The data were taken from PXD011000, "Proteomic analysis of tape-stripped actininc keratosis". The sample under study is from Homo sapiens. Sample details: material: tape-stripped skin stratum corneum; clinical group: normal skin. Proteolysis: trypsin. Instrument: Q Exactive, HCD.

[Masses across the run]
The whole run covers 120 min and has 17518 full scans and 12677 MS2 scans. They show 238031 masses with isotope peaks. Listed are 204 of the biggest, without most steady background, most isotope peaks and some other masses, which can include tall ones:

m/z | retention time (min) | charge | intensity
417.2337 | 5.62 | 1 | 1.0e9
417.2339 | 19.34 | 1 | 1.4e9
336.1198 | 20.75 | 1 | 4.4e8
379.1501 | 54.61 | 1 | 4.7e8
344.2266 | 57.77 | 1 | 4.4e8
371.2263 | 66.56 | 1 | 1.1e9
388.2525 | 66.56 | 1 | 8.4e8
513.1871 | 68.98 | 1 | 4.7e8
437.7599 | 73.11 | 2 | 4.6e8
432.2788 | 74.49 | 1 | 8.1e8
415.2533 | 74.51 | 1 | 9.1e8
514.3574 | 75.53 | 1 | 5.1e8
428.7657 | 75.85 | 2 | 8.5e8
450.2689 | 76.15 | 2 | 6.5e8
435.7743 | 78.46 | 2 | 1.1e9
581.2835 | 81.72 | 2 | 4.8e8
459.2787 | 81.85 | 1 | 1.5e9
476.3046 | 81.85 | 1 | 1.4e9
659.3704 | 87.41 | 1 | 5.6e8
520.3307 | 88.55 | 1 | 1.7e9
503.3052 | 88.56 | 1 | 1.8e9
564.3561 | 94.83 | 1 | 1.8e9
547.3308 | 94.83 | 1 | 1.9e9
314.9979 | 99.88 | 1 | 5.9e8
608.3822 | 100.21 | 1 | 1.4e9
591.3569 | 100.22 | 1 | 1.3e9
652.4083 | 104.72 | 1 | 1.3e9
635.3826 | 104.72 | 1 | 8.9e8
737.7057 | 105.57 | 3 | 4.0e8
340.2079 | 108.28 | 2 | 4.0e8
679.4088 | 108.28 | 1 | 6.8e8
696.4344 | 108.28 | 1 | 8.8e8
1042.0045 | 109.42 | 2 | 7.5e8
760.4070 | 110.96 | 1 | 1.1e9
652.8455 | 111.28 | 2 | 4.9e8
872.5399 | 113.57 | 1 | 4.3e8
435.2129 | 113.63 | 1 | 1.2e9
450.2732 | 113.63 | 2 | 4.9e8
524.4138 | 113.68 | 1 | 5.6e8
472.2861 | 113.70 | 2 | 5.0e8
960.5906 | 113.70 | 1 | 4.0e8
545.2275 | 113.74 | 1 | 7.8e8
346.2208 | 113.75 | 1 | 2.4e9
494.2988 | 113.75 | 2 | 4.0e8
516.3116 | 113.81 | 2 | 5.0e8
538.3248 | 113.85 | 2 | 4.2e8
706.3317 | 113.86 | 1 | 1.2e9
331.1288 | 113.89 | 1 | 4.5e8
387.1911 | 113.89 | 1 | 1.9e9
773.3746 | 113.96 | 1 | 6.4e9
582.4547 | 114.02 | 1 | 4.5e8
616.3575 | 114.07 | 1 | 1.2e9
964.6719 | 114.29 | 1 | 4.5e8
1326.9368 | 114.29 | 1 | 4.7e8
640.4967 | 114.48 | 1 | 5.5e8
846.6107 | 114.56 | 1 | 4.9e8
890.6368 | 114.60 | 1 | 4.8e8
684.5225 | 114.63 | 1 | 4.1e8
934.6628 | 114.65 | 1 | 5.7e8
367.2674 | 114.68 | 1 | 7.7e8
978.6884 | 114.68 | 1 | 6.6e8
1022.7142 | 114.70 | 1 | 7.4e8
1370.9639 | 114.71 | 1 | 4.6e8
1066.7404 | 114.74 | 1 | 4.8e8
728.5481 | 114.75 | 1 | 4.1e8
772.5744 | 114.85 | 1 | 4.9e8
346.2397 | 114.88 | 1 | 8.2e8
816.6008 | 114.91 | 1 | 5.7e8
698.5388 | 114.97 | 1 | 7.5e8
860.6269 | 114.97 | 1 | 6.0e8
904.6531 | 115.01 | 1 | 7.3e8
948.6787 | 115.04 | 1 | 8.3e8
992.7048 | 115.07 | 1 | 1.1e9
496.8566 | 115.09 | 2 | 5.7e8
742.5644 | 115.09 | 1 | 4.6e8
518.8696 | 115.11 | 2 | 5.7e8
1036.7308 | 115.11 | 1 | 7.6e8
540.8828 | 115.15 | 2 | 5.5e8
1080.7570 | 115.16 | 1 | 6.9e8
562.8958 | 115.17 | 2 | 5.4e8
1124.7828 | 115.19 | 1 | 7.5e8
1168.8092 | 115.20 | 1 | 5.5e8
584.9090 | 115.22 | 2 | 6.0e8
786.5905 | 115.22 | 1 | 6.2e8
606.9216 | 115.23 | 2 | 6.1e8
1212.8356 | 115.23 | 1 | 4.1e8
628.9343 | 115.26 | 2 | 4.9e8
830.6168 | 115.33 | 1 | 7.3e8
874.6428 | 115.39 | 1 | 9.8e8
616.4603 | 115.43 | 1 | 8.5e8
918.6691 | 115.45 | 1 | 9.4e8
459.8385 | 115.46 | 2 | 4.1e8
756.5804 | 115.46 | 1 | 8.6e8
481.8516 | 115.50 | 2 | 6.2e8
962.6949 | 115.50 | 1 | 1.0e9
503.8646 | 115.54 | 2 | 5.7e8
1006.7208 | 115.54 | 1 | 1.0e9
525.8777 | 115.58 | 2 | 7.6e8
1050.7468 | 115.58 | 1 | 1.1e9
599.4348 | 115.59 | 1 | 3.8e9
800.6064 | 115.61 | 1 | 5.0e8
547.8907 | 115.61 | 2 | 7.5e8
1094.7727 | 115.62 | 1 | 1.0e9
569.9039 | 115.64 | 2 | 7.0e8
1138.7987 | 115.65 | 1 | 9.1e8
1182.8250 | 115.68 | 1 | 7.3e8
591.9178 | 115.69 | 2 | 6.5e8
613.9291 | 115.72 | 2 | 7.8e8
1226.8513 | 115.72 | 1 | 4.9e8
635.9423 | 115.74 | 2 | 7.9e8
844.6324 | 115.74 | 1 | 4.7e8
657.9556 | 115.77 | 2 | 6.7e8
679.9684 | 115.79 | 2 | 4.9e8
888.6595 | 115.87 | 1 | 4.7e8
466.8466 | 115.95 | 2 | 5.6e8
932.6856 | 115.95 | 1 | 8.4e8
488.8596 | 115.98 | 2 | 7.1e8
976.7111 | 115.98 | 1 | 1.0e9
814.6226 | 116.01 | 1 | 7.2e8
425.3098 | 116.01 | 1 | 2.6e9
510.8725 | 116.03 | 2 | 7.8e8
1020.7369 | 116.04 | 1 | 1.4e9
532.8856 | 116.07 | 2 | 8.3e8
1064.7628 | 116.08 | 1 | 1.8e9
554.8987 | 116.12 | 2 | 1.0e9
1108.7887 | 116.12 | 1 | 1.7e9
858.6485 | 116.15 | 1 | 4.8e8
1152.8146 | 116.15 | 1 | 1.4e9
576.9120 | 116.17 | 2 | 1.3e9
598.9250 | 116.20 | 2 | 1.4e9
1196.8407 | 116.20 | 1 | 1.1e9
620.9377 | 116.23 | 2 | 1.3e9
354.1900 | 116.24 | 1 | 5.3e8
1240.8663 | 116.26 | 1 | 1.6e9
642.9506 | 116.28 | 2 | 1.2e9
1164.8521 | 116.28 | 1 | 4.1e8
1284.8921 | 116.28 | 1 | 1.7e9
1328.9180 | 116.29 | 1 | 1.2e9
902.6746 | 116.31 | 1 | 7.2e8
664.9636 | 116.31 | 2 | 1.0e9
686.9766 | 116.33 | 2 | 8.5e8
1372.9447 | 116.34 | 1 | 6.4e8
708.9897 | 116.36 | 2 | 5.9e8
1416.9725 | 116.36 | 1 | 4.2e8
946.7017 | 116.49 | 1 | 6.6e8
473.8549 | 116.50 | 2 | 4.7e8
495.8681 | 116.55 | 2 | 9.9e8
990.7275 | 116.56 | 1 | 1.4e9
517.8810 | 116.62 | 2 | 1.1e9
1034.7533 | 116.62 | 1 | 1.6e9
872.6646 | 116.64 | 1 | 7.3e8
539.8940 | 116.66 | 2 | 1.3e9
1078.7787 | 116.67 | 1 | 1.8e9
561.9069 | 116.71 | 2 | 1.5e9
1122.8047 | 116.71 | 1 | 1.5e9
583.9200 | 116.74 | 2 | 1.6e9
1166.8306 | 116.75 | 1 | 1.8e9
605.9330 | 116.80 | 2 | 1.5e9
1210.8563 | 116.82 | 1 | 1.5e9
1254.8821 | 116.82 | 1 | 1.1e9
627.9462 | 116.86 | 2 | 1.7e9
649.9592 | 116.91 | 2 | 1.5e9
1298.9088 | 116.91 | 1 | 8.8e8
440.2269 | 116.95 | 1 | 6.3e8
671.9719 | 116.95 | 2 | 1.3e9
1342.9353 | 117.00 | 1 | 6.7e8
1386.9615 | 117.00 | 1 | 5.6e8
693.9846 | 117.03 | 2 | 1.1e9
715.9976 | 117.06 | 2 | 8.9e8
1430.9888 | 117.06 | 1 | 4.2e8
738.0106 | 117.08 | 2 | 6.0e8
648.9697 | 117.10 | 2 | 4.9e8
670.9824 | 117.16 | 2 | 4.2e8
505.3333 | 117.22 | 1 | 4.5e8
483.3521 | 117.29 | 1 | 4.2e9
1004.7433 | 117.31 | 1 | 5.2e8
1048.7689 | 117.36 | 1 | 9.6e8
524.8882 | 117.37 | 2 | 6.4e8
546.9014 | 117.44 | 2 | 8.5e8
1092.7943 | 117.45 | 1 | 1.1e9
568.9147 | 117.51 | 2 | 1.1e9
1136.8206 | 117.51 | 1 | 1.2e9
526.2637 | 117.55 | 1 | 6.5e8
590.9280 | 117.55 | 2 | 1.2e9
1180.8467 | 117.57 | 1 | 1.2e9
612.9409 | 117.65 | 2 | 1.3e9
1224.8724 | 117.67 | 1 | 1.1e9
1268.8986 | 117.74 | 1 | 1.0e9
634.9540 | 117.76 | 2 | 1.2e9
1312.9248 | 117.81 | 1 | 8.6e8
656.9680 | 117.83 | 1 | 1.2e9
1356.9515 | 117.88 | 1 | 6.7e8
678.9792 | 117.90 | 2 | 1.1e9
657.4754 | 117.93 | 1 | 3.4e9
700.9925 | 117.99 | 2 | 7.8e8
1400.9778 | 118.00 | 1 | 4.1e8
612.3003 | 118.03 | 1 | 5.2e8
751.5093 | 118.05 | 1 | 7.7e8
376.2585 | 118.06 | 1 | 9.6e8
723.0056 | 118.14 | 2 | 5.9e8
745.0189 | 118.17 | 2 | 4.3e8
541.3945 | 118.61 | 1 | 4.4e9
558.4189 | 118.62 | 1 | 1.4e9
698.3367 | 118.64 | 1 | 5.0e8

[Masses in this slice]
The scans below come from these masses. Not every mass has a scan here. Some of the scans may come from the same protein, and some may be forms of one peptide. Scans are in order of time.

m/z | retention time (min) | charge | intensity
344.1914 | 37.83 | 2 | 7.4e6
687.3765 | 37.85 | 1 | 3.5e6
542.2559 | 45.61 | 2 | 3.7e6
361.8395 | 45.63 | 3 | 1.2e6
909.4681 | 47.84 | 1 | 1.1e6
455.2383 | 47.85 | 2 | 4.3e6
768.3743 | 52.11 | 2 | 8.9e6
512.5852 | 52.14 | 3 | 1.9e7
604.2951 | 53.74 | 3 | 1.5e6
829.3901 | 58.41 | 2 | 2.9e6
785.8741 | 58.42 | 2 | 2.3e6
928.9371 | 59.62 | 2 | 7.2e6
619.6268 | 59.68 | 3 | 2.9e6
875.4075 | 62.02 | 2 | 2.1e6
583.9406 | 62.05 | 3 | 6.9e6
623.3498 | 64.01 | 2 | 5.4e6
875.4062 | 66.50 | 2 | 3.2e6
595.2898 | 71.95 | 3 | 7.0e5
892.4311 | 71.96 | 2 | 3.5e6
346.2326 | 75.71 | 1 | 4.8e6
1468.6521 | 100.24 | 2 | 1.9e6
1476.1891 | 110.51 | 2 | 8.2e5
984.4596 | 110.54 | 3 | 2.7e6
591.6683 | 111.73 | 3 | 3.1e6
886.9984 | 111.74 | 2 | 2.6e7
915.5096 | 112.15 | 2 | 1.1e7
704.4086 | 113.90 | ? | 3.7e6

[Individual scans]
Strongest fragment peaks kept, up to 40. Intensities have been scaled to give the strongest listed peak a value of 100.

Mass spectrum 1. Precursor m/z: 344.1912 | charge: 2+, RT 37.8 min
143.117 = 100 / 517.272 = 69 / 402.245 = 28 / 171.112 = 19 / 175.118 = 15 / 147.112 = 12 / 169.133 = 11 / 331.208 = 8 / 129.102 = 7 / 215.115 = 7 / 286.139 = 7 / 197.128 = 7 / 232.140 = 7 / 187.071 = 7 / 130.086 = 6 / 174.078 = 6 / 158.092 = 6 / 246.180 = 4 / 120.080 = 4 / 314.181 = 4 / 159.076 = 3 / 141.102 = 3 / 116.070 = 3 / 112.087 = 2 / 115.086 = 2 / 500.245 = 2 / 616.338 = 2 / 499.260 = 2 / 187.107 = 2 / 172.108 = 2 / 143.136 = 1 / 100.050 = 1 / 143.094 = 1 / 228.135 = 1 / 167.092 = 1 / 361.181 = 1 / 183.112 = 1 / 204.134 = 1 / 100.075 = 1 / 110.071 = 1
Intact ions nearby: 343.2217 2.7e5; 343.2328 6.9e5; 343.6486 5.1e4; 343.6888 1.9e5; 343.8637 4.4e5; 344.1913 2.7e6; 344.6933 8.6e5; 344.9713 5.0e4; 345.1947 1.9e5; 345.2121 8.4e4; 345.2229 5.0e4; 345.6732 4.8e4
Candidate: AVDAVGR
Est. probability: 99%
Protein: Desmocollin-1 (DSC1, Q08554)
Fragment matches:
143.117 = 100 (a2) / 517.272 = 69 (y5) / 402.245 = 28 (y4) / 171.112 = 19 (b2) / 175.118 = 15 (y1) / 147.112 = 12 (n/a) / 169.133 = 11 (n/a) / 331.208 = 8 (y3) / 129.102 = 7 (n/a) / 215.115 = 7 (y2-NH3) / 286.139 = 7 (b3) / 197.128 = 7 (n/a) / 232.140 = 7 (y2) / 187.071 = 7 (internal DA) / 130.086 = 6 (n/a) / 174.078 = 6 (n/a) / 158.092 = 6 (y1-NH3) / 246.180 = 4 (n/a) / 120.080 = 4 (n/a) / 314.181 = 4 (y3-NH3) / 159.076 = 3 (internal DA-CO) / 141.102 = 3 (n/a) / 116.070 = 3 (n/a) / 112.087 = 2 (imm. R-NH3) / 115.086 = 2 (n/a) / 500.245 = 2 (y5-NH3) / 616.338 = 2 (y6) / 499.260 = 2 (y5-H2O) / 187.107 = 2 (n/a) / 172.108 = 2 (n/a) / 143.136 = 1 (n/a) / 100.050 = 1 (n/a) / 143.094 = 1 (n/a) / 228.135 = 1 (internal AVG) / 167.092 = 1 (n/a) / 361.181 = 1 (n/a) / 183.112 = 1 (n/a) / 204.134 = 1 (n/a) / 100.075 = 1 (n/a) / 110.071 = 1 (n/a)

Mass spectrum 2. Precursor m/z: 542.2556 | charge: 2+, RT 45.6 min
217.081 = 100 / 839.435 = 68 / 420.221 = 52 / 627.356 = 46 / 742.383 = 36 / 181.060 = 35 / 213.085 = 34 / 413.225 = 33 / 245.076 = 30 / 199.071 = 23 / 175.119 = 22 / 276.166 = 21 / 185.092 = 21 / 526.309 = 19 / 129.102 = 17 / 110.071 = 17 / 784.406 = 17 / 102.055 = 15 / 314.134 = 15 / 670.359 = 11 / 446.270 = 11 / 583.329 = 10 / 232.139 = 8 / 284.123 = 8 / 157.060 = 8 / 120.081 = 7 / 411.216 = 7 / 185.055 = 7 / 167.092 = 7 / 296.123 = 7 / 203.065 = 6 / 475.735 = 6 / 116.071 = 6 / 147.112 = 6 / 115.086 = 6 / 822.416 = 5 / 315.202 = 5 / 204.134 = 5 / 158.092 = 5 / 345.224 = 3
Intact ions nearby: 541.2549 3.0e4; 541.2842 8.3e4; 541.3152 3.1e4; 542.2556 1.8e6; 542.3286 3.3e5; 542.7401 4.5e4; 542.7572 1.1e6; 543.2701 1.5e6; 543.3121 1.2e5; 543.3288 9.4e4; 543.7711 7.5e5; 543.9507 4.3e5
Candidate: DEPDTLHTR
Est. probability: 99%
Protein: Desmocollin-1 (DSC1, Q08554)
Fragment matches:
217.081 = 100 (a2) / 839.435 = 68 (y7) / 420.221 = 52 (y7^2) / 627.356 = 46 (y5) / 742.383 = 36 (y6) / 181.060 = 35 (n/a) / 213.085 = 34 (internal PD) / 413.225 = 33 (y3) / 245.076 = 30 (b2) / 199.071 = 23 (n/a) / 175.119 = 22 (y1) / 276.166 = 21 (y2) / 185.092 = 21 (internal PD-CO) / 526.309 = 19 (y4) / 129.102 = 17 (n/a) / 110.071 = 17 (imm. H) / 784.406 = 17 (n/a) / 102.055 = 15 (imm. E) / 314.134 = 15 (a3) / 670.359 = 11 (n/a) / 446.270 = 11 (n/a) / 583.329 = 10 (n/a) / 232.139 = 8 (n/a) / 284.123 = 8 (n/a) / 157.060 = 8 (n/a) / 120.081 = 7 (n/a) / 411.216 = 7 (y7-H2O^2) / 185.055 = 7 (n/a) / 167.092 = 7 (n/a) / 296.123 = 7 (n/a) / 203.065 = 6 (n/a) / 475.735 = 6 (y8-H2O^2) / 116.071 = 6 (n/a) / 147.112 = 6 (n/a) / 115.086 = 6 (n/a) / 822.416 = 5 (y7-NH3) / 315.202 = 5 (n/a) / 204.134 = 5 (n/a) / 158.092 = 5 (y1-NH3) / 345.224 = 3 (n/a)

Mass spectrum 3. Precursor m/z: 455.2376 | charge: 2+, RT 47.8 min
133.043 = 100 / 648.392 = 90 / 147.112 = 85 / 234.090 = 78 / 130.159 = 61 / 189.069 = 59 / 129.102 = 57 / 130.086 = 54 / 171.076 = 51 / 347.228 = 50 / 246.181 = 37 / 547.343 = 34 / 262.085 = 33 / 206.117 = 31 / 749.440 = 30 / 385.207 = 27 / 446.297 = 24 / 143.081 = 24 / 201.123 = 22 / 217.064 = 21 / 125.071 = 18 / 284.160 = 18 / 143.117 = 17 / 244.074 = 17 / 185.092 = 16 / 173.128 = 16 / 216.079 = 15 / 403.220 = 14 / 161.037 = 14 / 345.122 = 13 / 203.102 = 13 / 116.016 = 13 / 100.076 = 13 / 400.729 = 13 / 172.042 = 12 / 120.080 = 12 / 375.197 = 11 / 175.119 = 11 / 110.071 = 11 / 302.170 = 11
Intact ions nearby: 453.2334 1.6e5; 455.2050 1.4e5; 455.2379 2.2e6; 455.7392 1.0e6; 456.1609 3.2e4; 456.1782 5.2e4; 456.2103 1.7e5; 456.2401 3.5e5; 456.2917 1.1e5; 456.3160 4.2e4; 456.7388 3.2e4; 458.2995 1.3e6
Candidate: C(cam)TTTVTVK
Est. probability: 99%
Protein: Desmocollin-1 (DSC1, Q08554)
Fragment matches:
133.043 = 100 (a1) / 648.392 = 90 (y6) / 147.112 = 85 (y1) / 234.090 = 78 (a2) / 130.159 = 61 (n/a) / 189.069 = 59 (n/a) / 129.102 = 57 (y1-H2O) / 130.086 = 54 (y1-NH3) / 171.076 = 51 (n/a) / 347.228 = 50 (y3) / 246.181 = 37 (y2) / 547.343 = 34 (y5) / 262.085 = 33 (b2) / 206.117 = 31 (n/a) / 749.440 = 30 (y7) / 385.207 = 27 (n/a) / 446.297 = 24 (y4) / 143.081 = 24 (n/a) / 201.123 = 22 (internal TV) / 217.064 = 21 (n/a) / 125.071 = 18 (n/a) / 284.160 = 18 (internal TTV-H2O) / 143.117 = 17 (n/a) / 244.074 = 17 (b2-H2O) / 185.092 = 16 (internal TT-H2O) / 173.128 = 16 (internal TV-CO) / 216.079 = 15 (n/a) / 403.220 = 14 (internal TTTV) / 161.037 = 14 (n/a) / 345.122 = 13 (b3-H2O) / 203.102 = 13 (internal TT) / 116.016 = 13 (n/a) / 100.076 = 13 (n/a) / 400.729 = 13 (n/a) / 172.042 = 12 (n/a) / 120.080 = 12 (n/a) / 375.197 = 11 (n/a) / 175.119 = 11 (n/a) / 110.071 = 11 (n/a) / 302.170 = 11 (internal TTV)

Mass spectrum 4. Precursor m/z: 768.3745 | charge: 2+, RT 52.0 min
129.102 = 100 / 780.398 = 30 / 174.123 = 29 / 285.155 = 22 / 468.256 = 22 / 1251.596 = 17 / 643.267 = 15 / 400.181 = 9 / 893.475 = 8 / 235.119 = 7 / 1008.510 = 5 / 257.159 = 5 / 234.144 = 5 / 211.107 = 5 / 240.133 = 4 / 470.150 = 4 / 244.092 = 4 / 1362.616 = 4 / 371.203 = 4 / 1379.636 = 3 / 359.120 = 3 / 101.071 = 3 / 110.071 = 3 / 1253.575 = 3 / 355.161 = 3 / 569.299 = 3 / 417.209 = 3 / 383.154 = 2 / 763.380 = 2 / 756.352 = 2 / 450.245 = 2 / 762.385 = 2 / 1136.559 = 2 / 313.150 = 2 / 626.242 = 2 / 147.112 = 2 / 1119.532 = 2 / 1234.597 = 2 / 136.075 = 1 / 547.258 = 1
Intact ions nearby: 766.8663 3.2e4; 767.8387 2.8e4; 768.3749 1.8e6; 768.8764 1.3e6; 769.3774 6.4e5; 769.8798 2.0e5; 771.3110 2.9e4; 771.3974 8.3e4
Candidate: (cam)-VQDQDLPNTPHSK
Est. probability: 85%
Protein: Desmocollin-1 (DSC1, Q08554)
Fragment matches:
129.102 = 100 (a1) / 780.398 = 30 (y7) / 174.123 = 29 (n/a) / 285.155 = 22 (b2) / 468.256 = 22 (y4) / 1251.596 = 17 (y11) / 643.267 = 15 (b5) / 400.181 = 9 (b3) / 893.475 = 8 (y8) / 235.119 = 7 (internal PH) / 1008.510 = 5 (y9) / 257.159 = 5 (a2) / 234.144 = 5 (y2) / 211.107 = 5 (n/a) / 240.133 = 4 (n/a) / 470.150 = 4 (n/a) / 244.092 = 4 (internal QD) / 1362.616 = 4 (y12-NH3) / 371.203 = 4 (y3) / 1379.636 = 3 (y12) / 359.120 = 3 (internal DQD) / 101.071 = 3 (imm. Q) / 110.071 = 3 (imm. H) / 1253.575 = 3 (n/a) / 355.161 = 3 (n/a) / 569.299 = 3 (y5) / 417.209 = 3 (n/a) / 383.154 = 2 (b3-NH3) / 763.380 = 2 (y7-NH3) / 756.352 = 2 (b6) / 450.245 = 2 (y4-H2O) / 762.385 = 2 (y7-H2O) / 1136.559 = 2 (y10) / 313.150 = 2 (internal PNT) / 626.242 = 2 (b5-NH3) / 147.112 = 2 (y1) / 1119.532 = 2 (y10-NH3) / 1234.597 = 2 (n/a) / 136.075 = 1 (n/a) / 547.258 = 1 (internal PNTPH)

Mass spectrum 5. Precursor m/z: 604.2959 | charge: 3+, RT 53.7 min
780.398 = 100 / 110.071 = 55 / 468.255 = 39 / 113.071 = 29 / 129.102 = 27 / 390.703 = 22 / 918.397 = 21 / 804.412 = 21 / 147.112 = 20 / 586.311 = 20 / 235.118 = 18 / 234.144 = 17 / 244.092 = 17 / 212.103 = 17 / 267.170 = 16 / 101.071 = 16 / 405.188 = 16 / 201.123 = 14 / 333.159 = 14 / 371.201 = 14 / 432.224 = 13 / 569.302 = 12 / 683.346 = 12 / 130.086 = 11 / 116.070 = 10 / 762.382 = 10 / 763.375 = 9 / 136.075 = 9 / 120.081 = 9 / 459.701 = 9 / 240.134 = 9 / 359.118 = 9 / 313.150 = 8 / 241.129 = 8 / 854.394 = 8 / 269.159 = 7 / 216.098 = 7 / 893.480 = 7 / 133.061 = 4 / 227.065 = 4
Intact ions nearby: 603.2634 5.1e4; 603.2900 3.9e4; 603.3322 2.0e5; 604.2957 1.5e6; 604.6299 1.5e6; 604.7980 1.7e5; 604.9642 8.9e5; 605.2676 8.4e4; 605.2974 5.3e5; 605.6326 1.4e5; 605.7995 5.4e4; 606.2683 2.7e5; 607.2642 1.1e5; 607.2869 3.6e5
Relative to scan 4, the neutral mass is about 275.13 Da heavier. Shared peaks include scan 4's y1, y2, y3, y4, y5, y7 and y8. Shifted by that mass: scan 4's b5 to 918.397 (b7 here).
Candidate: (cam)-M(ox)KVQDQDLPNTPHSK
Est. probability: 75%
Protein: Desmocollin-1 (DSC1, Q08554), if the peptide is right
Fragment matches:
780.398 = 100 (y7) / 110.071 = 55 (imm. H) / 468.255 = 39 (y4) / 113.071 = 29 (n/a) / 129.102 = 27 (y1-H2O) / 390.703 = 22 (y7^2) / 918.397 = 21 (b7) / 804.412 = 21 (n/a) / 147.112 = 20 (y1) / 586.311 = 20 (n/a) / 235.118 = 18 (internal PH) / 234.144 = 17 (y2) / 244.092 = 17 (internal QD) / 212.103 = 17 (internal PN) / 267.170 = 16 (n/a) / 101.071 = 16 (imm. Q) / 405.188 = 16 (n/a) / 201.123 = 14 (n/a) / 333.159 = 14 (b2) / 371.201 = 14 (y3) / 432.224 = 13 (b3) / 569.302 = 12 (y5) / 683.346 = 12 (y6) / 130.086 = 11 (y1-NH3) / 116.070 = 10 (n/a) / 762.382 = 10 (y7-H2O) / 763.375 = 9 (y7-NH3) / 136.075 = 9 (n/a) / 120.081 = 9 (n/a) / 459.701 = 9 (b7^2) / 240.134 = 9 (n/a) / 359.118 = 9 (internal DQD) / 313.150 = 8 (internal PNT) / 241.129 = 8 (n/a) / 854.394 = 8 (b7-CH4SO) / 269.159 = 7 (b2-CH4SO) / 216.098 = 7 (internal NT) / 893.480 = 7 (y8) / 133.061 = 4 (n/a) / 227.065 = 4 (n/a)

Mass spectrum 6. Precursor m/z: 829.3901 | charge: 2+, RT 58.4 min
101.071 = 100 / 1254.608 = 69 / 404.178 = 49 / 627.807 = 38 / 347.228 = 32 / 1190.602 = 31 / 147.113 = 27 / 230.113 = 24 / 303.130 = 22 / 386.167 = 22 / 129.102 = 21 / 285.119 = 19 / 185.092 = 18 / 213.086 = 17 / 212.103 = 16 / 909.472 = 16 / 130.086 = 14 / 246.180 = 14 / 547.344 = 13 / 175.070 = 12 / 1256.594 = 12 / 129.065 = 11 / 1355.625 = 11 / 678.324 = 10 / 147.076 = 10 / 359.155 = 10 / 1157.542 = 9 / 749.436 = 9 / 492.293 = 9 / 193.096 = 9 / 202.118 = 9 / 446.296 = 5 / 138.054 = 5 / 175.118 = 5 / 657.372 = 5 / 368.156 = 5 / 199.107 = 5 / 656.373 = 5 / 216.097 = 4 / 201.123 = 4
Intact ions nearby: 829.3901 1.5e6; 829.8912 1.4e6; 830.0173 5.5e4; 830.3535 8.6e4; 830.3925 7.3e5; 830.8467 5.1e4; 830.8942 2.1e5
Compared with scan 3, the neutral mass is about 748.30 Da heavier. Recurring here: scan 3's y1, y2, y3, y4, y5 and y7.
Candidate: SSQTPTM(ox)C(cam)TTTVTVK
Est. probability: 99%
Protein: Desmocollin-1 (DSC1, Q08554)
Fragment matches:
101.071 = 100 (imm. Q) / 1254.608 = 69 (y11) / 404.178 = 49 (b4) / 627.807 = 38 (y11^2) / 347.228 = 32 (y3) / 1190.602 = 31 (y11-CH4SO) / 147.113 = 27 (y1) / 230.113 = 24 (internal QT) / 303.130 = 22 (b3) / 386.167 = 22 (b4-H2O) / 129.102 = 21 (y1-H2O) / 285.119 = 19 (b3-H2O) / 185.092 = 18 (n/a) / 213.086 = 17 (n/a) / 212.103 = 16 (internal QT-H2O) / 909.472 = 16 (y8) / 130.086 = 14 (y1-NH3) / 246.180 = 14 (y2) / 547.344 = 13 (y5) / 175.070 = 12 (b2) / 1256.594 = 12 (n/a) / 129.065 = 11 (n/a) / 1355.625 = 11 (n/a) / 678.324 = 10 (y12^2) / 147.076 = 10 (a2) / 359.155 = 10 (n/a) / 1157.542 = 9 (y10) / 749.436 = 9 (y7) / 492.293 = 9 (n/a) / 193.096 = 9 (n/a) / 202.118 = 9 (internal QT-CO) / 446.296 = 5 (y4) / 138.054 = 5 (n/a) / 175.118 = 5 (n/a) / 657.372 = 5 (n/a) / 368.156 = 5 (n/a) / 199.107 = 5 (internal TP) / 656.373 = 5 (n/a) / 216.097 = 4 (internal SQ) / 201.123 = 4 (internal TV)

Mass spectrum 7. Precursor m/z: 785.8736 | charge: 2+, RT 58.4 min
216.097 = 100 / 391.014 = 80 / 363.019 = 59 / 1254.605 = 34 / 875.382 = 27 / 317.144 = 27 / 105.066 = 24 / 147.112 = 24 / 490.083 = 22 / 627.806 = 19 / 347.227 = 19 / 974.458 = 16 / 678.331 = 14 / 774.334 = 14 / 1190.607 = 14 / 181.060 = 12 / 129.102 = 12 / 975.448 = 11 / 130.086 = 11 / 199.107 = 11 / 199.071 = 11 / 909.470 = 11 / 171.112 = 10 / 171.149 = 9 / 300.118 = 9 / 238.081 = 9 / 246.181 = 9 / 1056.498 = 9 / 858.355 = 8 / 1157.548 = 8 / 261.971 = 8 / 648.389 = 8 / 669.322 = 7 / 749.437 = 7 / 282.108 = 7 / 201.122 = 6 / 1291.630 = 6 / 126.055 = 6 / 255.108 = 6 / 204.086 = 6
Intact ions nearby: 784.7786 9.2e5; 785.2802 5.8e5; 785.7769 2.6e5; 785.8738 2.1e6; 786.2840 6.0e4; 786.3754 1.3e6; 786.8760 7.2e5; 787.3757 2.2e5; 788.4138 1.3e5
Compared with scan 6, the neutral mass is about 87.03 Da lighter. The two peak together, so the shorter may have broken off the longer in the ion source. Recurring here: scan 6's y2, y3, y7, y8, y10, y11, y11^2 and y12^2. Shifted by that mass: scan 6's b3 to 216.097 (b2 here), b4 to 317.144 (b3 here).
Candidate: SQTPTM(ox)C(cam)TTTVTVK
Est. probability: 99%
Protein: Desmocollin-1 (DSC1, Q08554)
Fragment matches:
216.097 = 100 (b2) / 391.014 = 80 (n/a) / 363.019 = 59 (n/a) / 1254.605 = 34 (y11) / 875.382 = 27 (n/a) / 317.144 = 27 (b3) / 105.066 = 24 (n/a) / 147.112 = 24 (y1) / 490.083 = 22 (n/a) / 627.806 = 19 (y11^2) / 347.227 = 19 (y3) / 974.458 = 16 (n/a) / 678.331 = 14 (y12^2) / 774.334 = 14 (n/a) / 1190.607 = 14 (y11-CH4SO) / 181.060 = 12 (n/a) / 129.102 = 12 (y1-H2O) / 975.448 = 11 (n/a) / 130.086 = 11 (y1-NH3) / 199.107 = 11 (internal TP) / 199.071 = 11 (b2-NH3) / 909.470 = 11 (y8) / 171.112 = 10 (internal TP-CO) / 171.149 = 9 (n/a) / 300.118 = 9 (b3-NH3) / 238.081 = 9 (n/a) / 246.181 = 9 (y2) / 1056.498 = 9 (y9) / 858.355 = 8 (n/a) / 1157.548 = 8 (y10) / 261.971 = 8 (n/a) / 648.389 = 8 (y6) / 669.322 = 7 (y12-H2O^2) / 749.437 = 7 (y7) / 282.108 = 7 (n/a) / 201.122 = 6 (internal TV) / 1291.630 = 6 (n/a) / 126.055 = 6 (n/a) / 255.108 = 6 (n/a) / 204.086 = 6 (n/a)

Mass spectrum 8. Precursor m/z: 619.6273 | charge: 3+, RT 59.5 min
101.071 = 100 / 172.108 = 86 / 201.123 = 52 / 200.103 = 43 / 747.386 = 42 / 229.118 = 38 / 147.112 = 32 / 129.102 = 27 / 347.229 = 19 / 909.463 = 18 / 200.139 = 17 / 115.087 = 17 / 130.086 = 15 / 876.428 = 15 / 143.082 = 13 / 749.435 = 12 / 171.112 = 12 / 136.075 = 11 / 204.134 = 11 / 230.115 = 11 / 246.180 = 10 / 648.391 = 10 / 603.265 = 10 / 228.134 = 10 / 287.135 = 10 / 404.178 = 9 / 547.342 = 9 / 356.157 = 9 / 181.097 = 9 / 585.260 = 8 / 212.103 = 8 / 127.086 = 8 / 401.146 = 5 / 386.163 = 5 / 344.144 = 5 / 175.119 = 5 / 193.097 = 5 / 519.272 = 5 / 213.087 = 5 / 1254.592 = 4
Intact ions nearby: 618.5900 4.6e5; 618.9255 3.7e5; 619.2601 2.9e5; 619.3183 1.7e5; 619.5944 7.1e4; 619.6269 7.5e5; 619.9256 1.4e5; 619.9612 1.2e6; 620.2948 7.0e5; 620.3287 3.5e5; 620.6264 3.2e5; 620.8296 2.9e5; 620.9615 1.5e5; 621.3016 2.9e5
Compared with scan 6, the neutral mass is about 199.09 Da heavier. Recurring here: that scan's y1, y2, y3, y5, y7, y8 and y11. Moved by the same mass: scan 6's b4 to 603.265 (b6 here).
Candidate: (cam)-AASSQTPTM(ox)C(cam)TTTVTVK
Est. probability: 65%
Protein: Desmocollin-1 (DSC1, Q08554), if the peptide is right
Fragment matches:
101.071 = 100 (a1) / 172.108 = 86 (a2) / 201.123 = 52 (internal TV) / 200.103 = 43 (b2) / 747.386 = 42 (n/a) / 229.118 = 38 (n/a) / 147.112 = 32 (y1) / 129.102 = 27 (y1-H2O) / 347.229 = 19 (y3) / 909.463 = 18 (y8) / 200.139 = 17 (n/a) / 115.087 = 17 (n/a) / 130.086 = 15 (y1-NH3) / 876.428 = 15 (n/a) / 143.082 = 13 (n/a) / 749.435 = 12 (y7) / 171.112 = 12 (n/a) / 136.075 = 11 (n/a) / 204.134 = 11 (n/a) / 230.115 = 11 (internal QT) / 246.180 = 10 (y2) / 648.391 = 10 (y6) / 603.265 = 10 (b6) / 228.134 = 10 (n/a) / 287.135 = 10 (b3) / 404.178 = 9 (internal SSQT) / 547.342 = 9 (y5) / 356.157 = 9 (b4-H2O) / 181.097 = 9 (n/a) / 585.260 = 8 (b6-H2O) / 212.103 = 8 (internal QT-H2O) / 127.086 = 8 (n/a) / 401.146 = 5 (n/a) / 386.163 = 5 (n/a) / 344.144 = 5 (n/a) / 175.119 = 5 (n/a) / 193.097 = 5 (n/a) / 519.272 = 5 (n/a) / 213.087 = 5 (n/a) / 1254.592 = 4 (y11)

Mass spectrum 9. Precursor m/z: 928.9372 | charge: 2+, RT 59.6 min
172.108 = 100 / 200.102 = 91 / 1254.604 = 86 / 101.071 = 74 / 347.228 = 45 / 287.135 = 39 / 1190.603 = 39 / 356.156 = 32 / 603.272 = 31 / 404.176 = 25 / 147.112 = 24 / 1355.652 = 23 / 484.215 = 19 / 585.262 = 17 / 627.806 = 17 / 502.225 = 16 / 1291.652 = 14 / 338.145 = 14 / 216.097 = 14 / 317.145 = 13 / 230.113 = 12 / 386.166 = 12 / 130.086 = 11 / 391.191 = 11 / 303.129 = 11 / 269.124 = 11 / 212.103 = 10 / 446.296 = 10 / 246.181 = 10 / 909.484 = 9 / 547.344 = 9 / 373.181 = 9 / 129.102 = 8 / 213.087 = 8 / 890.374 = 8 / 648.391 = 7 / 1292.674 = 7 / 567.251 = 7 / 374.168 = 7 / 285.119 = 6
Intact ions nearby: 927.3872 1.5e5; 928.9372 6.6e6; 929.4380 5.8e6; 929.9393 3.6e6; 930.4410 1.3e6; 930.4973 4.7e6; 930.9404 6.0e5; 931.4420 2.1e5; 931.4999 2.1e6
Compared with scan 6, the neutral mass is about 199.09 Da heavier. The peaks in common include scan 6's y1, y2, y3, y4, y5, y11 and y11^2. Moved by the same mass: that scan's b2 to 374.168 (b4 here), b3 to 502.225 (b5 here), b4 to 603.272 (b6 here).
Candidate: (cam)-AASSQTPTM(ox)C(cam)TTTVTVK
Est. probability: 75%
Protein: Desmocollin-1 (DSC1, Q08554), if the peptide is right
Fragment matches:
172.108 = 100 (a2) / 200.102 = 91 (b2) / 1254.604 = 86 (y11) / 101.071 = 74 (a1) / 347.228 = 45 (y3) / 287.135 = 39 (b3) / 1190.603 = 39 (y11-CH4SO) / 356.156 = 32 (b4-H2O) / 603.272 = 31 (b6) / 404.176 = 25 (internal SSQT) / 147.112 = 24 (y1) / 1355.652 = 23 (y12) / 484.215 = 19 (b5-H2O) / 585.262 = 17 (b6-H2O) / 627.806 = 17 (y11^2) / 502.225 = 16 (b5) / 1291.652 = 14 (y12-CH4SO) / 338.145 = 14 (n/a) / 216.097 = 14 (internal SQ) / 317.145 = 13 (internal SQT) / 230.113 = 12 (internal QT) / 386.166 = 12 (n/a) / 130.086 = 11 (y1-NH3) / 391.191 = 11 (n/a) / 303.129 = 11 (internal SSQ) / 269.124 = 11 (b3-H2O) / 212.103 = 10 (internal QT-H2O) / 446.296 = 10 (y4) / 246.181 = 10 (y2) / 909.484 = 9 (n/a) / 547.344 = 9 (y5) / 373.181 = 9 (n/a) / 129.102 = 8 (y1-H2O) / 213.087 = 8 (n/a) / 890.374 = 8 (n/a) / 648.391 = 7 (y6) / 1292.674 = 7 (n/a) / 567.251 = 7 (n/a) / 374.168 = 7 (b4) / 285.119 = 6 (internal SSQ-H2O)

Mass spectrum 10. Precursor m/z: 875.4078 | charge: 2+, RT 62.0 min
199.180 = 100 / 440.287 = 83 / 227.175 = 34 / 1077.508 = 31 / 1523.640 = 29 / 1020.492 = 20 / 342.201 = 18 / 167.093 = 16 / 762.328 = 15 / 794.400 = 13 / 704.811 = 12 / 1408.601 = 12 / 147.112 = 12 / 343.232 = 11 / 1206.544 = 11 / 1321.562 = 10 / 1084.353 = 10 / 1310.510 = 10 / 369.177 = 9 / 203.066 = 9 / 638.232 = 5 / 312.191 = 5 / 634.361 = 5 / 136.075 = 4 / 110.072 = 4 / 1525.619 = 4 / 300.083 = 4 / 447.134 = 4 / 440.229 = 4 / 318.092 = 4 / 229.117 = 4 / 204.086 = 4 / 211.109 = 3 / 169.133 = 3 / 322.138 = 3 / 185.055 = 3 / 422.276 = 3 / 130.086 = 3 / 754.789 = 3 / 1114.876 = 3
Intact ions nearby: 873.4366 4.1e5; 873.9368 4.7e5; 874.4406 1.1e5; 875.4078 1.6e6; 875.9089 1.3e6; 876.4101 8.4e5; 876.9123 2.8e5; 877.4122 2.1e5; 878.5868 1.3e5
Candidate: IIDSDEGPEC(cam)H(cam)PPVK
Est. probability: 90%
Protein: Desmocollin-1 (DSC1, Q08554)
Fragment matches:
199.180 = 100 (a2) / 440.287 = 83 (y4) / 227.175 = 34 (b2) / 1077.508 = 31 (y9) / 1523.640 = 29 (y13) / 1020.492 = 20 (y8) / 342.201 = 18 (b3) / 167.093 = 16 (n/a) / 762.328 = 15 (y13^2) / 794.400 = 13 (y6) / 704.811 = 12 (y12^2) / 1408.601 = 12 (y12) / 147.112 = 12 (y1) / 343.232 = 11 (y3) / 1206.544 = 11 (y10) / 1321.562 = 10 (y11) / 1084.353 = 10 (n/a) / 1310.510 = 10 (b11) / 369.177 = 9 (n/a) / 203.066 = 9 (internal DS) / 638.232 = 5 (n/a) / 312.191 = 5 (n/a) / 634.361 = 5 (y5) / 136.075 = 4 (n/a) / 110.072 = 4 (imm. H) / 1525.619 = 4 (n/a) / 300.083 = 4 (internal DSD-H2O) / 447.134 = 4 (internal DSDE) / 440.229 = 4 (n/a) / 318.092 = 4 (internal DSD) / 229.117 = 4 (internal ID) / 204.086 = 4 (n/a) / 211.109 = 3 (n/a) / 169.133 = 3 (n/a) / 322.138 = 3 (n/a) / 185.055 = 3 (internal DS-H2O) / 422.276 = 3 (y4-H2O) / 130.086 = 3 (y1-NH3) / 754.789 = 3 (n/a) / 1114.876 = 3 (n/a)

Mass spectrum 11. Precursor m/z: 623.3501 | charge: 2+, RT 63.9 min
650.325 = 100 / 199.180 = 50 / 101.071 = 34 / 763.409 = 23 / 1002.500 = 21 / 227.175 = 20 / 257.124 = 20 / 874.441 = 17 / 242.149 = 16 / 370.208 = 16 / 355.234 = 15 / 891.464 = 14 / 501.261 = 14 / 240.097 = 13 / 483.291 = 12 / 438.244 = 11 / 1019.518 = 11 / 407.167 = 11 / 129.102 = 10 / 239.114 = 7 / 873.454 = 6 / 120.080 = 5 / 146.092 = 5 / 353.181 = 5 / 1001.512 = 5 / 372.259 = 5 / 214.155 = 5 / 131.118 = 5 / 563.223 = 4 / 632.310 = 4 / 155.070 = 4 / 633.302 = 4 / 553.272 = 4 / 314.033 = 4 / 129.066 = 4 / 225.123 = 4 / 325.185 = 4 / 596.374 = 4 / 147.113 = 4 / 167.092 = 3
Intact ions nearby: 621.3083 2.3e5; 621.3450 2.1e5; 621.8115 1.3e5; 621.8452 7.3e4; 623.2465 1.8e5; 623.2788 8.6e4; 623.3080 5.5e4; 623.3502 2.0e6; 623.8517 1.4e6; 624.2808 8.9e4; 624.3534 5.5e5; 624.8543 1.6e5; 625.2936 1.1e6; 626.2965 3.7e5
Candidate: ILQQIPDH(cam)PK
Est. probability: 75%
Protein: Desmocollin-1 (DSC1, Q08554), if the peptide is right
Fragment matches:
650.325 = 100 (y5) / 199.180 = 50 (a2) / 101.071 = 34 (imm. Q) / 763.409 = 23 (y6) / 1002.500 = 21 (y8-NH3) / 227.175 = 20 (b2) / 257.124 = 20 (internal QQ) / 874.441 = 17 (y7-NH3) / 242.149 = 16 (internal LQ) / 370.208 = 16 (internal LQQ) / 355.234 = 15 (b3) / 891.464 = 14 (y7) / 501.261 = 14 (y8-H2O^2) / 240.097 = 13 (n/a) / 483.291 = 12 (b4) / 438.244 = 11 (y3) / 1019.518 = 11 (y8) / 407.167 = 11 (internal PDH(cam)) / 129.102 = 10 (y1-H2O) / 239.114 = 7 (n/a) / 873.454 = 6 (y7-H2O) / 120.080 = 5 (n/a) / 146.092 = 5 (n/a) / 353.181 = 5 (n/a) / 1001.512 = 5 (y8-H2O) / 372.259 = 5 (n/a) / 214.155 = 5 (internal LQ-CO) / 131.118 = 5 (n/a) / 563.223 = 4 (n/a) / 632.310 = 4 (y5-H2O) / 155.070 = 4 (n/a) / 633.302 = 4 (y5-NH3) / 553.272 = 4 (y4) / 314.033 = 4 (n/a) / 129.066 = 4 (n/a) / 225.123 = 4 (n/a) / 325.185 = 4 (n/a) / 596.374 = 4 (b5) / 147.113 = 4 (y1) / 167.092 = 3 (n/a)

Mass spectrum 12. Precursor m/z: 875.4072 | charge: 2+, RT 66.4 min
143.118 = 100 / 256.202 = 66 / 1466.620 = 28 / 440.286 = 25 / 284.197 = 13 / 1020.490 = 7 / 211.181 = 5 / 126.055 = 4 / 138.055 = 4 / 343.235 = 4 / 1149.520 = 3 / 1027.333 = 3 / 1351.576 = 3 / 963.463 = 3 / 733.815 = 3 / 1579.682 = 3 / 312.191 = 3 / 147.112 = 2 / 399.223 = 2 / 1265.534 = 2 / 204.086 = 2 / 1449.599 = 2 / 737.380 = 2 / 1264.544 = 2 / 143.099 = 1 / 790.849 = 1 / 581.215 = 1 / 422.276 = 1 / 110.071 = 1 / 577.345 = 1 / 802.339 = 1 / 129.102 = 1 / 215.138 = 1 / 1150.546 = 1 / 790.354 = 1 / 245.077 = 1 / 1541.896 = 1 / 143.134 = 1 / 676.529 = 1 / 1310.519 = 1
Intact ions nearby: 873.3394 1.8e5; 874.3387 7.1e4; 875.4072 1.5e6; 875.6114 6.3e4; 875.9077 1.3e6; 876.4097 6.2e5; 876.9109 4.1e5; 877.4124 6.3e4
The same precursor as scan 10, but 4 min later. A modification may sit on another residue here, which would move the fragments between the two sites. The peaks in common include scan 10's b11, y1, y3 and y4.
Candidate: (cam)-IIDSDEGPEC(cam)HPPVK
Est. probability: 65%
Protein: Desmocollin-1 (DSC1, Q08554), if the peptide is right
Fragment matches:
143.118 = 100 (a1) / 256.202 = 66 (a2) / 1466.620 = 28 (y13) / 440.286 = 25 (y4) / 284.197 = 13 (b2) / 1020.490 = 7 (y9) / 211.181 = 5 (n/a) / 126.055 = 4 (n/a) / 138.055 = 4 (n/a) / 343.235 = 4 (y3) / 1149.520 = 3 (y10) / 1027.333 = 3 (n/a) / 1351.576 = 3 (y12) / 963.463 = 3 (y8) / 733.815 = 3 (y13^2) / 1579.682 = 3 (y14) / 312.191 = 3 (n/a) / 147.112 = 2 (y1) / 399.223 = 2 (b3) / 1265.534 = 2 (n/a) / 204.086 = 2 (n/a) / 1449.599 = 2 (y13-NH3) / 737.380 = 2 (y6) / 1264.544 = 2 (y11) / 143.099 = 1 (n/a) / 790.849 = 1 (y14^2 isotope) / 581.215 = 1 (n/a) / 422.276 = 1 (y4-H2O) / 110.071 = 1 (imm. H) / 577.345 = 1 (y5) / 802.339 = 1 (n/a) / 129.102 = 1 (y1-H2O) / 215.138 = 1 (n/a) / 1150.546 = 1 (n/a) / 790.354 = 1 (y14^2) / 245.077 = 1 (internal DE) / 1541.896 = 1 (n/a) / 143.134 = 1 (n/a) / 676.529 = 1 (n/a) / 1310.519 = 1 (b11)

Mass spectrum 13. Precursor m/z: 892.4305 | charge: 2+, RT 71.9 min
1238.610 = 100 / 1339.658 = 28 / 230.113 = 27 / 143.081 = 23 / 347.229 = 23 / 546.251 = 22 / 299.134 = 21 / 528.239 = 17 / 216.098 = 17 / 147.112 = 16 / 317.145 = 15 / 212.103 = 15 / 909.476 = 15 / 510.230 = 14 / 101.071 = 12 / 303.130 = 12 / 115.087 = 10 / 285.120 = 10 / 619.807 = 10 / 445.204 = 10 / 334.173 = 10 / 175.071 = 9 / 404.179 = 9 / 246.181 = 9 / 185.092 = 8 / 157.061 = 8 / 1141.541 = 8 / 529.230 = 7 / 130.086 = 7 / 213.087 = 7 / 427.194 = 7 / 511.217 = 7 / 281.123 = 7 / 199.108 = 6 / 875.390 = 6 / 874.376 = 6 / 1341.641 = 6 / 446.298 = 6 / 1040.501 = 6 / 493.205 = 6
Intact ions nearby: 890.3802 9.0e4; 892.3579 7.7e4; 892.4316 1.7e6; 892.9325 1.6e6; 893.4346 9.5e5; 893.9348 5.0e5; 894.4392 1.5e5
Compared with scan 3, this peptide measures about 874.39 Da heavier. Recurring here: scan 3's y1, y2, y3 and y4.
Candidate: AASSQTPTMC(cam)TTTVTVK
Est. probability: 99%
Protein: Desmocollin-1 (DSC1, Q08554)
Fragment matches:
1238.610 = 100 (y11) / 1339.658 = 28 (y12) / 230.113 = 27 (b3) / 143.081 = 23 (b2) / 347.229 = 23 (y3) / 546.251 = 22 (b6) / 299.134 = 21 (b4-H2O) / 528.239 = 17 (b6-H2O) / 216.098 = 17 (internal SQ) / 147.112 = 16 (y1) / 317.145 = 15 (b4) / 212.103 = 15 (b3-H2O) / 909.476 = 15 (y8) / 510.230 = 14 (n/a) / 101.071 = 12 (imm. Q) / 303.130 = 12 (internal SSQ) / 115.087 = 10 (a2) / 285.120 = 10 (internal SSQ-H2O) / 619.807 = 10 (y11^2) / 445.204 = 10 (b5) / 334.173 = 10 (n/a) / 175.071 = 9 (internal SS) / 404.179 = 9 (internal SSQT) / 246.181 = 9 (y2) / 185.092 = 8 (n/a) / 157.061 = 8 (internal SS-H2O) / 1141.541 = 8 (n/a) / 529.230 = 7 (b6-NH3) / 130.086 = 7 (y1-NH3) / 213.087 = 7 (n/a) / 427.194 = 7 (b5-H2O) / 511.217 = 7 (n/a) / 281.123 = 7 (n/a) / 199.108 = 6 (internal TP) / 875.390 = 6 (b9) / 874.376 = 6 (n/a) / 1341.641 = 6 (n/a) / 446.298 = 6 (y4) / 1040.501 = 6 (y9) / 493.205 = 6 (n/a)

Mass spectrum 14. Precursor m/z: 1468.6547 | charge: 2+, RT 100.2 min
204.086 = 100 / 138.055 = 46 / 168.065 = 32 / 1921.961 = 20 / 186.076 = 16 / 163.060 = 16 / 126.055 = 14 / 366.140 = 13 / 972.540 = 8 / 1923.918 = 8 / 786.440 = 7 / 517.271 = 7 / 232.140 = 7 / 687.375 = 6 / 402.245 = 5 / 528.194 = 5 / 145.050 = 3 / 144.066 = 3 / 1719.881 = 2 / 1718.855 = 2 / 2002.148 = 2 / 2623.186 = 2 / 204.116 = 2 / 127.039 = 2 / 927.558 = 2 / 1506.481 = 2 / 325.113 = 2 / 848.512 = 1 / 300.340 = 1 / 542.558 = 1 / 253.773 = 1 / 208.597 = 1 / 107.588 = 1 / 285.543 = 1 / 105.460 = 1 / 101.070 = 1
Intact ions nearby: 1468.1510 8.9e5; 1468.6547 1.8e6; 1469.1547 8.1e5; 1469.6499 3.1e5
Candidate: NNQYN(HexNAc2Hex5)ISVVAVDAVGR as its M+1 isotope
Est. probability: 90%
Protein: Desmocollin-1 (DSC1, Q08554)
Fragment matches:
204.086 = 100 (ox HexNAc) / 138.055 = 46 (ox HexNAc fragment) / 168.065 = 32 (ox HexNAc-2H2O) / 1921.961 = 20 (Y1) / 186.076 = 16 (ox HexNAc-H2O) / 163.060 = 16 (n/a) / 126.055 = 14 (n/a) / 366.140 = 13 (ox HexHexNAc) / 972.540 = 8 (y10) / 1923.918 = 8 (n/a) / 786.440 = 7 (y8) / 517.271 = 7 (y5) / 232.140 = 7 (y2) / 687.375 = 6 (y7) / 402.245 = 5 (y4) / 528.194 = 5 (ox Hex2HexNAc) / 145.050 = 3 (n/a) / 144.066 = 3 (ox HexNAc fragment) / 1719.881 = 2 (n/a) / 1718.855 = 2 (Y0) / 2002.148 = 2 (n/a) / 2623.186 = 2 (n/a) / 204.116 = 2 (n/a) / 127.039 = 2 (n/a) / 927.558 = 2 (n/a) / 1506.481 = 2 (n/a) / 325.113 = 2 (n/a) / 848.512 = 1 (n/a) / 300.340 = 1 (n/a) / 542.558 = 1 (n/a) / 253.773 = 1 (n/a) / 208.597 = 1 (n/a) / 107.588 = 1 (n/a) / 285.543 = 1 (n/a) / 105.460 = 1 (n/a) / 101.070 = 1 (imm. Q)

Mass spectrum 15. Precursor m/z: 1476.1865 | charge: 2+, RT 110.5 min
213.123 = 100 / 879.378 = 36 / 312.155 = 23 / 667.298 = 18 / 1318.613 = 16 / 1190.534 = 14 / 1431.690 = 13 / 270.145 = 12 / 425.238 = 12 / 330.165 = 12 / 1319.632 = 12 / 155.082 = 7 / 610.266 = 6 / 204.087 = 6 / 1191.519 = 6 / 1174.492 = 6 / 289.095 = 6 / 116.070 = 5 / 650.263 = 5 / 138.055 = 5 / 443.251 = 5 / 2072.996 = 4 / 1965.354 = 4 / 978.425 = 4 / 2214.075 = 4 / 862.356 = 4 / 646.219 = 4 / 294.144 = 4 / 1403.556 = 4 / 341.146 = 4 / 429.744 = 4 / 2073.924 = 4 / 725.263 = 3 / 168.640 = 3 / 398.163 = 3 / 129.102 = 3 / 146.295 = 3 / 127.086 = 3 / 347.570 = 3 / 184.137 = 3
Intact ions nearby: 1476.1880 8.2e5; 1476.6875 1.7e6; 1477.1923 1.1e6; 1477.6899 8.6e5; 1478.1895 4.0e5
Candidate: EVTIC(cam)QNNEDFAVLKPVDPDGPENGPP
Est. probability: 90%
Protein: Desmocollin-1 (DSC1, Q08554)
Fragment matches:
213.123 = 100 (y2) / 879.378 = 36 (y9) / 312.155 = 23 (b3-H2O) / 667.298 = 18 (y7) / 1318.613 = 16 (y13) / 1190.534 = 14 (y12) / 1431.690 = 13 (y14) / 270.145 = 12 (y3) / 425.238 = 12 (b4-H2O) / 330.165 = 12 (b3) / 1319.632 = 12 (n/a) / 155.082 = 7 (internal GP) / 610.266 = 6 (n/a) / 204.087 = 6 (n/a) / 1191.519 = 6 (n/a) / 1174.492 = 6 (n/a) / 289.095 = 6 (internal C(cam)Q) / 116.070 = 5 (y1) / 650.263 = 5 (n/a) / 138.055 = 5 (n/a) / 443.251 = 5 (b4) / 2072.996 = 4 (b18) / 1965.354 = 4 (n/a) / 978.425 = 4 (n/a) / 2214.075 = 4 (n/a) / 862.356 = 4 (y9-NH3) / 646.219 = 4 (n/a) / 294.144 = 4 (n/a) / 1403.556 = 4 (n/a) / 341.146 = 4 (internal PEN) / 429.744 = 4 (n/a) / 2073.924 = 4 (n/a) / 725.263 = 3 (n/a) / 168.640 = 3 (n/a) / 398.163 = 3 (internal GPEN) / 129.102 = 3 (n/a) / 146.295 = 3 (n/a) / 127.086 = 3 (internal GP-CO) / 347.570 = 3 (n/a) / 184.137 = 3 (n/a)

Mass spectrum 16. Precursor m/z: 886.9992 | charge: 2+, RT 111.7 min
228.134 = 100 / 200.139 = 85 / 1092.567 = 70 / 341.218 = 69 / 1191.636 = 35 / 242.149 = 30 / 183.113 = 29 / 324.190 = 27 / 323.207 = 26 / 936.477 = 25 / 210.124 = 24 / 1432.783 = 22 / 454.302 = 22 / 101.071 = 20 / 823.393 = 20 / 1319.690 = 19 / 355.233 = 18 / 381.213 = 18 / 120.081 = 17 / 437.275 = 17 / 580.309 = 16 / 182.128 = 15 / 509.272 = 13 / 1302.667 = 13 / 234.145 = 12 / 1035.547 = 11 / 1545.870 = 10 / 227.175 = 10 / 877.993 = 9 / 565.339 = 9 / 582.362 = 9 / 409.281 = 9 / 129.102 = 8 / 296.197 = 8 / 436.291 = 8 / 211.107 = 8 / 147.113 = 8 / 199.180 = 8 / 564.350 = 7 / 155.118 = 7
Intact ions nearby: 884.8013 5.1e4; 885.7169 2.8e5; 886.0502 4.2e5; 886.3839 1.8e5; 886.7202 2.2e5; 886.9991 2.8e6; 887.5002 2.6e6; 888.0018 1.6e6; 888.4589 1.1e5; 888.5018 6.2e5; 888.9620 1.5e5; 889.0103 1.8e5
Candidate: QVILQVGVINEAQFSK
Est. probability: 99%
Protein: Desmocollin-1 (DSC1, Q08554)
Fragment matches:
228.134 = 100 (b2) / 200.139 = 85 (a2) / 1092.567 = 70 (y10) / 341.218 = 69 (b3) / 1191.636 = 35 (y11) / 242.149 = 30 (internal LQ) / 183.113 = 29 (n/a) / 324.190 = 27 (b3-NH3) / 323.207 = 26 (b3-H2O) / 936.477 = 25 (y8) / 210.124 = 24 (b2-H2O) / 1432.783 = 22 (y13) / 454.302 = 22 (b4) / 101.071 = 20 (a1) / 823.393 = 20 (y7) / 1319.690 = 19 (y12) / 355.233 = 18 (internal ILQ) / 381.213 = 18 (y3) / 120.081 = 17 (imm. F) / 437.275 = 17 (b4-NH3) / 580.309 = 16 (y5) / 182.128 = 15 (n/a) / 509.272 = 13 (y4) / 1302.667 = 13 (y12-NH3) / 234.145 = 12 (y2) / 1035.547 = 11 (y9) / 1545.870 = 10 (y14) / 227.175 = 10 (internal IL) / 877.993 = 9 (parent-H2O^2) / 565.339 = 9 (b5-NH3) / 582.362 = 9 (b5) / 409.281 = 9 (n/a) / 129.102 = 8 (y1-H2O) / 296.197 = 8 (n/a) / 436.291 = 8 (b4-H2O) / 211.107 = 8 (b2-NH3) / 147.113 = 8 (y1) / 199.180 = 8 (internal IL-CO) / 564.350 = 7 (b5-H2O) / 155.118 = 7 (n/a)

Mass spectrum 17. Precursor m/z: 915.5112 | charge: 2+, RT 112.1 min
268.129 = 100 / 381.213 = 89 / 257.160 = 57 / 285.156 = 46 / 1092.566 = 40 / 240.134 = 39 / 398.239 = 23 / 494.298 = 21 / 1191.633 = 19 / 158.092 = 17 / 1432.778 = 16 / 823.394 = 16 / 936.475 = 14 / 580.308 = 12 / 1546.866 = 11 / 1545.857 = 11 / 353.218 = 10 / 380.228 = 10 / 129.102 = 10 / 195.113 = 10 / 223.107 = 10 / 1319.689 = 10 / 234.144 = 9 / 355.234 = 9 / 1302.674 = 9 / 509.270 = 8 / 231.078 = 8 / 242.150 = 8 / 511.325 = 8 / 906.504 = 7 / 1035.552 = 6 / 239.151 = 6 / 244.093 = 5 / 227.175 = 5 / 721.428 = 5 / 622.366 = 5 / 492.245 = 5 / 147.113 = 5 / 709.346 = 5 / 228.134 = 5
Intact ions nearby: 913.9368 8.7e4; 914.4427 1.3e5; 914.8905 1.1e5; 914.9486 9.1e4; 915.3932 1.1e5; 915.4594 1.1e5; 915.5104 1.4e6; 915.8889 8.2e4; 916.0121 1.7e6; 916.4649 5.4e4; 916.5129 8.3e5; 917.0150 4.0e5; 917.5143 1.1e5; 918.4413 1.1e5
Candidate: (cam)-QVILQVGVINEAQFSK
Est. probability: 30%
Protein: Desmocollin-1 (DSC1, Q08554), if the peptide is right
Fragment matches:
268.129 = 100 (b2-NH3) / 381.213 = 89 (y3) / 257.160 = 57 (a2) / 285.156 = 46 (b2) / 1092.566 = 40 (y10) / 240.134 = 39 (n/a) / 398.239 = 23 (b3) / 494.298 = 21 (b4-NH3) / 1191.633 = 19 (y11) / 158.092 = 17 (a1) / 1432.778 = 16 (y13) / 823.394 = 16 (y7) / 936.475 = 14 (y8) / 580.308 = 12 (y5) / 1546.866 = 11 (y14 isotope) / 1545.857 = 11 (y14) / 353.218 = 10 (n/a) / 380.228 = 10 (b3-H2O) / 129.102 = 10 (y1-H2O) / 195.113 = 10 (n/a) / 223.107 = 10 (n/a) / 1319.689 = 10 (y12) / 234.144 = 9 (y2) / 355.234 = 9 (internal ILQ) / 1302.674 = 9 (y12-NH3) / 509.270 = 8 (y4) / 231.078 = 8 (n/a) / 242.150 = 8 (internal LQ) / 511.325 = 8 (b4) / 906.504 = 7 (parent-H2O^2) / 1035.552 = 6 (y9) / 239.151 = 6 (n/a) / 244.093 = 5 (internal NE) / 227.175 = 5 (internal IL) / 721.428 = 5 (b6-NH3) / 622.366 = 5 (n/a) / 492.245 = 5 (y4-NH3) / 147.113 = 5 (y1) / 709.346 = 5 (y6) / 228.134 = 5 (internal QV)

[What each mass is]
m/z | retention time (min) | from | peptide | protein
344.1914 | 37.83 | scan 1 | AVDAVGR | DSC1
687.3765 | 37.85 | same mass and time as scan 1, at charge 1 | AVDAVGR | DSC1
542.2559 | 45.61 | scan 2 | DEPDTLHTR | DSC1
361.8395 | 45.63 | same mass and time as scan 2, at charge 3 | DEPDTLHTR | DSC1
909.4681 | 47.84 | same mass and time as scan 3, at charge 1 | C(cam)TTTVTVK | DSC1
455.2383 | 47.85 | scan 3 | C(cam)TTTVTVK | DSC1
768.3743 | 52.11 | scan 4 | (cam)-VQDQDLPNTPHSK | DSC1
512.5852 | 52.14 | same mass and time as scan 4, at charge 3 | (cam)-VQDQDLPNTPHSK | DSC1
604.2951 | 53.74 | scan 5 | (cam)-M(ox)KVQDQDLPNTPHSK (uncertain) | DSC1, if the peptide is right
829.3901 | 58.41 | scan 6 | SSQTPTM(ox)C(cam)TTTVTVK | DSC1
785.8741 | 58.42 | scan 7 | SQTPTM(ox)C(cam)TTTVTVK | DSC1
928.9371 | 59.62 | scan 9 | (cam)-AASSQTPTM(ox)C(cam)TTTVTVK (uncertain) | DSC1, if the peptide is right
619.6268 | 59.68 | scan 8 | (cam)-AASSQTPTM(ox)C(cam)TTTVTVK (uncertain) | DSC1, if the peptide is right
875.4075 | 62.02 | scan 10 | IIDSDEGPEC(cam)H(cam)PPVK | DSC1
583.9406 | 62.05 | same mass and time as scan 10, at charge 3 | IIDSDEGPEC(cam)H(cam)PPVK | DSC1
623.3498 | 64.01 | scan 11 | ILQQIPDH(cam)PK (uncertain) | DSC1, if the peptide is right
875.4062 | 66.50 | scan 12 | (cam)-IIDSDEGPEC(cam)HPPVK (uncertain) | DSC1, if the peptide is right
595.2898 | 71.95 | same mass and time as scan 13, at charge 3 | AASSQTPTMC(cam)TTTVTVK | DSC1
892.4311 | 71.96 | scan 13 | AASSQTPTMC(cam)TTTVTVK | DSC1
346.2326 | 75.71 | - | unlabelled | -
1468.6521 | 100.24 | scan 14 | NNQYN(HexNAc2Hex5)ISVVAVDAVGR as its M+1 isotope | DSC1
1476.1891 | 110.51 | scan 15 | EVTIC(cam)QNNEDFAVLKPVDPDGPENGPP | DSC1
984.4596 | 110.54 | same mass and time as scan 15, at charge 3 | EVTIC(cam)QNNEDFAVLKPVDPDGPENGPP | DSC1
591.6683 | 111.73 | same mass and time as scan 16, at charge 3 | QVILQVGVINEAQFSK | DSC1
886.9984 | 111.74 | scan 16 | QVILQVGVINEAQFSK | DSC1
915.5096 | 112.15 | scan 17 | (cam)-QVILQVGVINEAQFSK (only a guess) | DSC1, if the peptide is right
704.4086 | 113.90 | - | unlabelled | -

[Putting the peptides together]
- Scans 1, 2, 3, 4, 6, 7, 10, 13, 14, 15 and 16: 11 peptides of Desmocollin-1 (DSC1, Q08554). These scans cover residues 270-278, 377-389, 429-476, 542-557 and 580-606 of its 894 residues. Scans 5, 8, 9, 11, 12 and 17 may belong here too.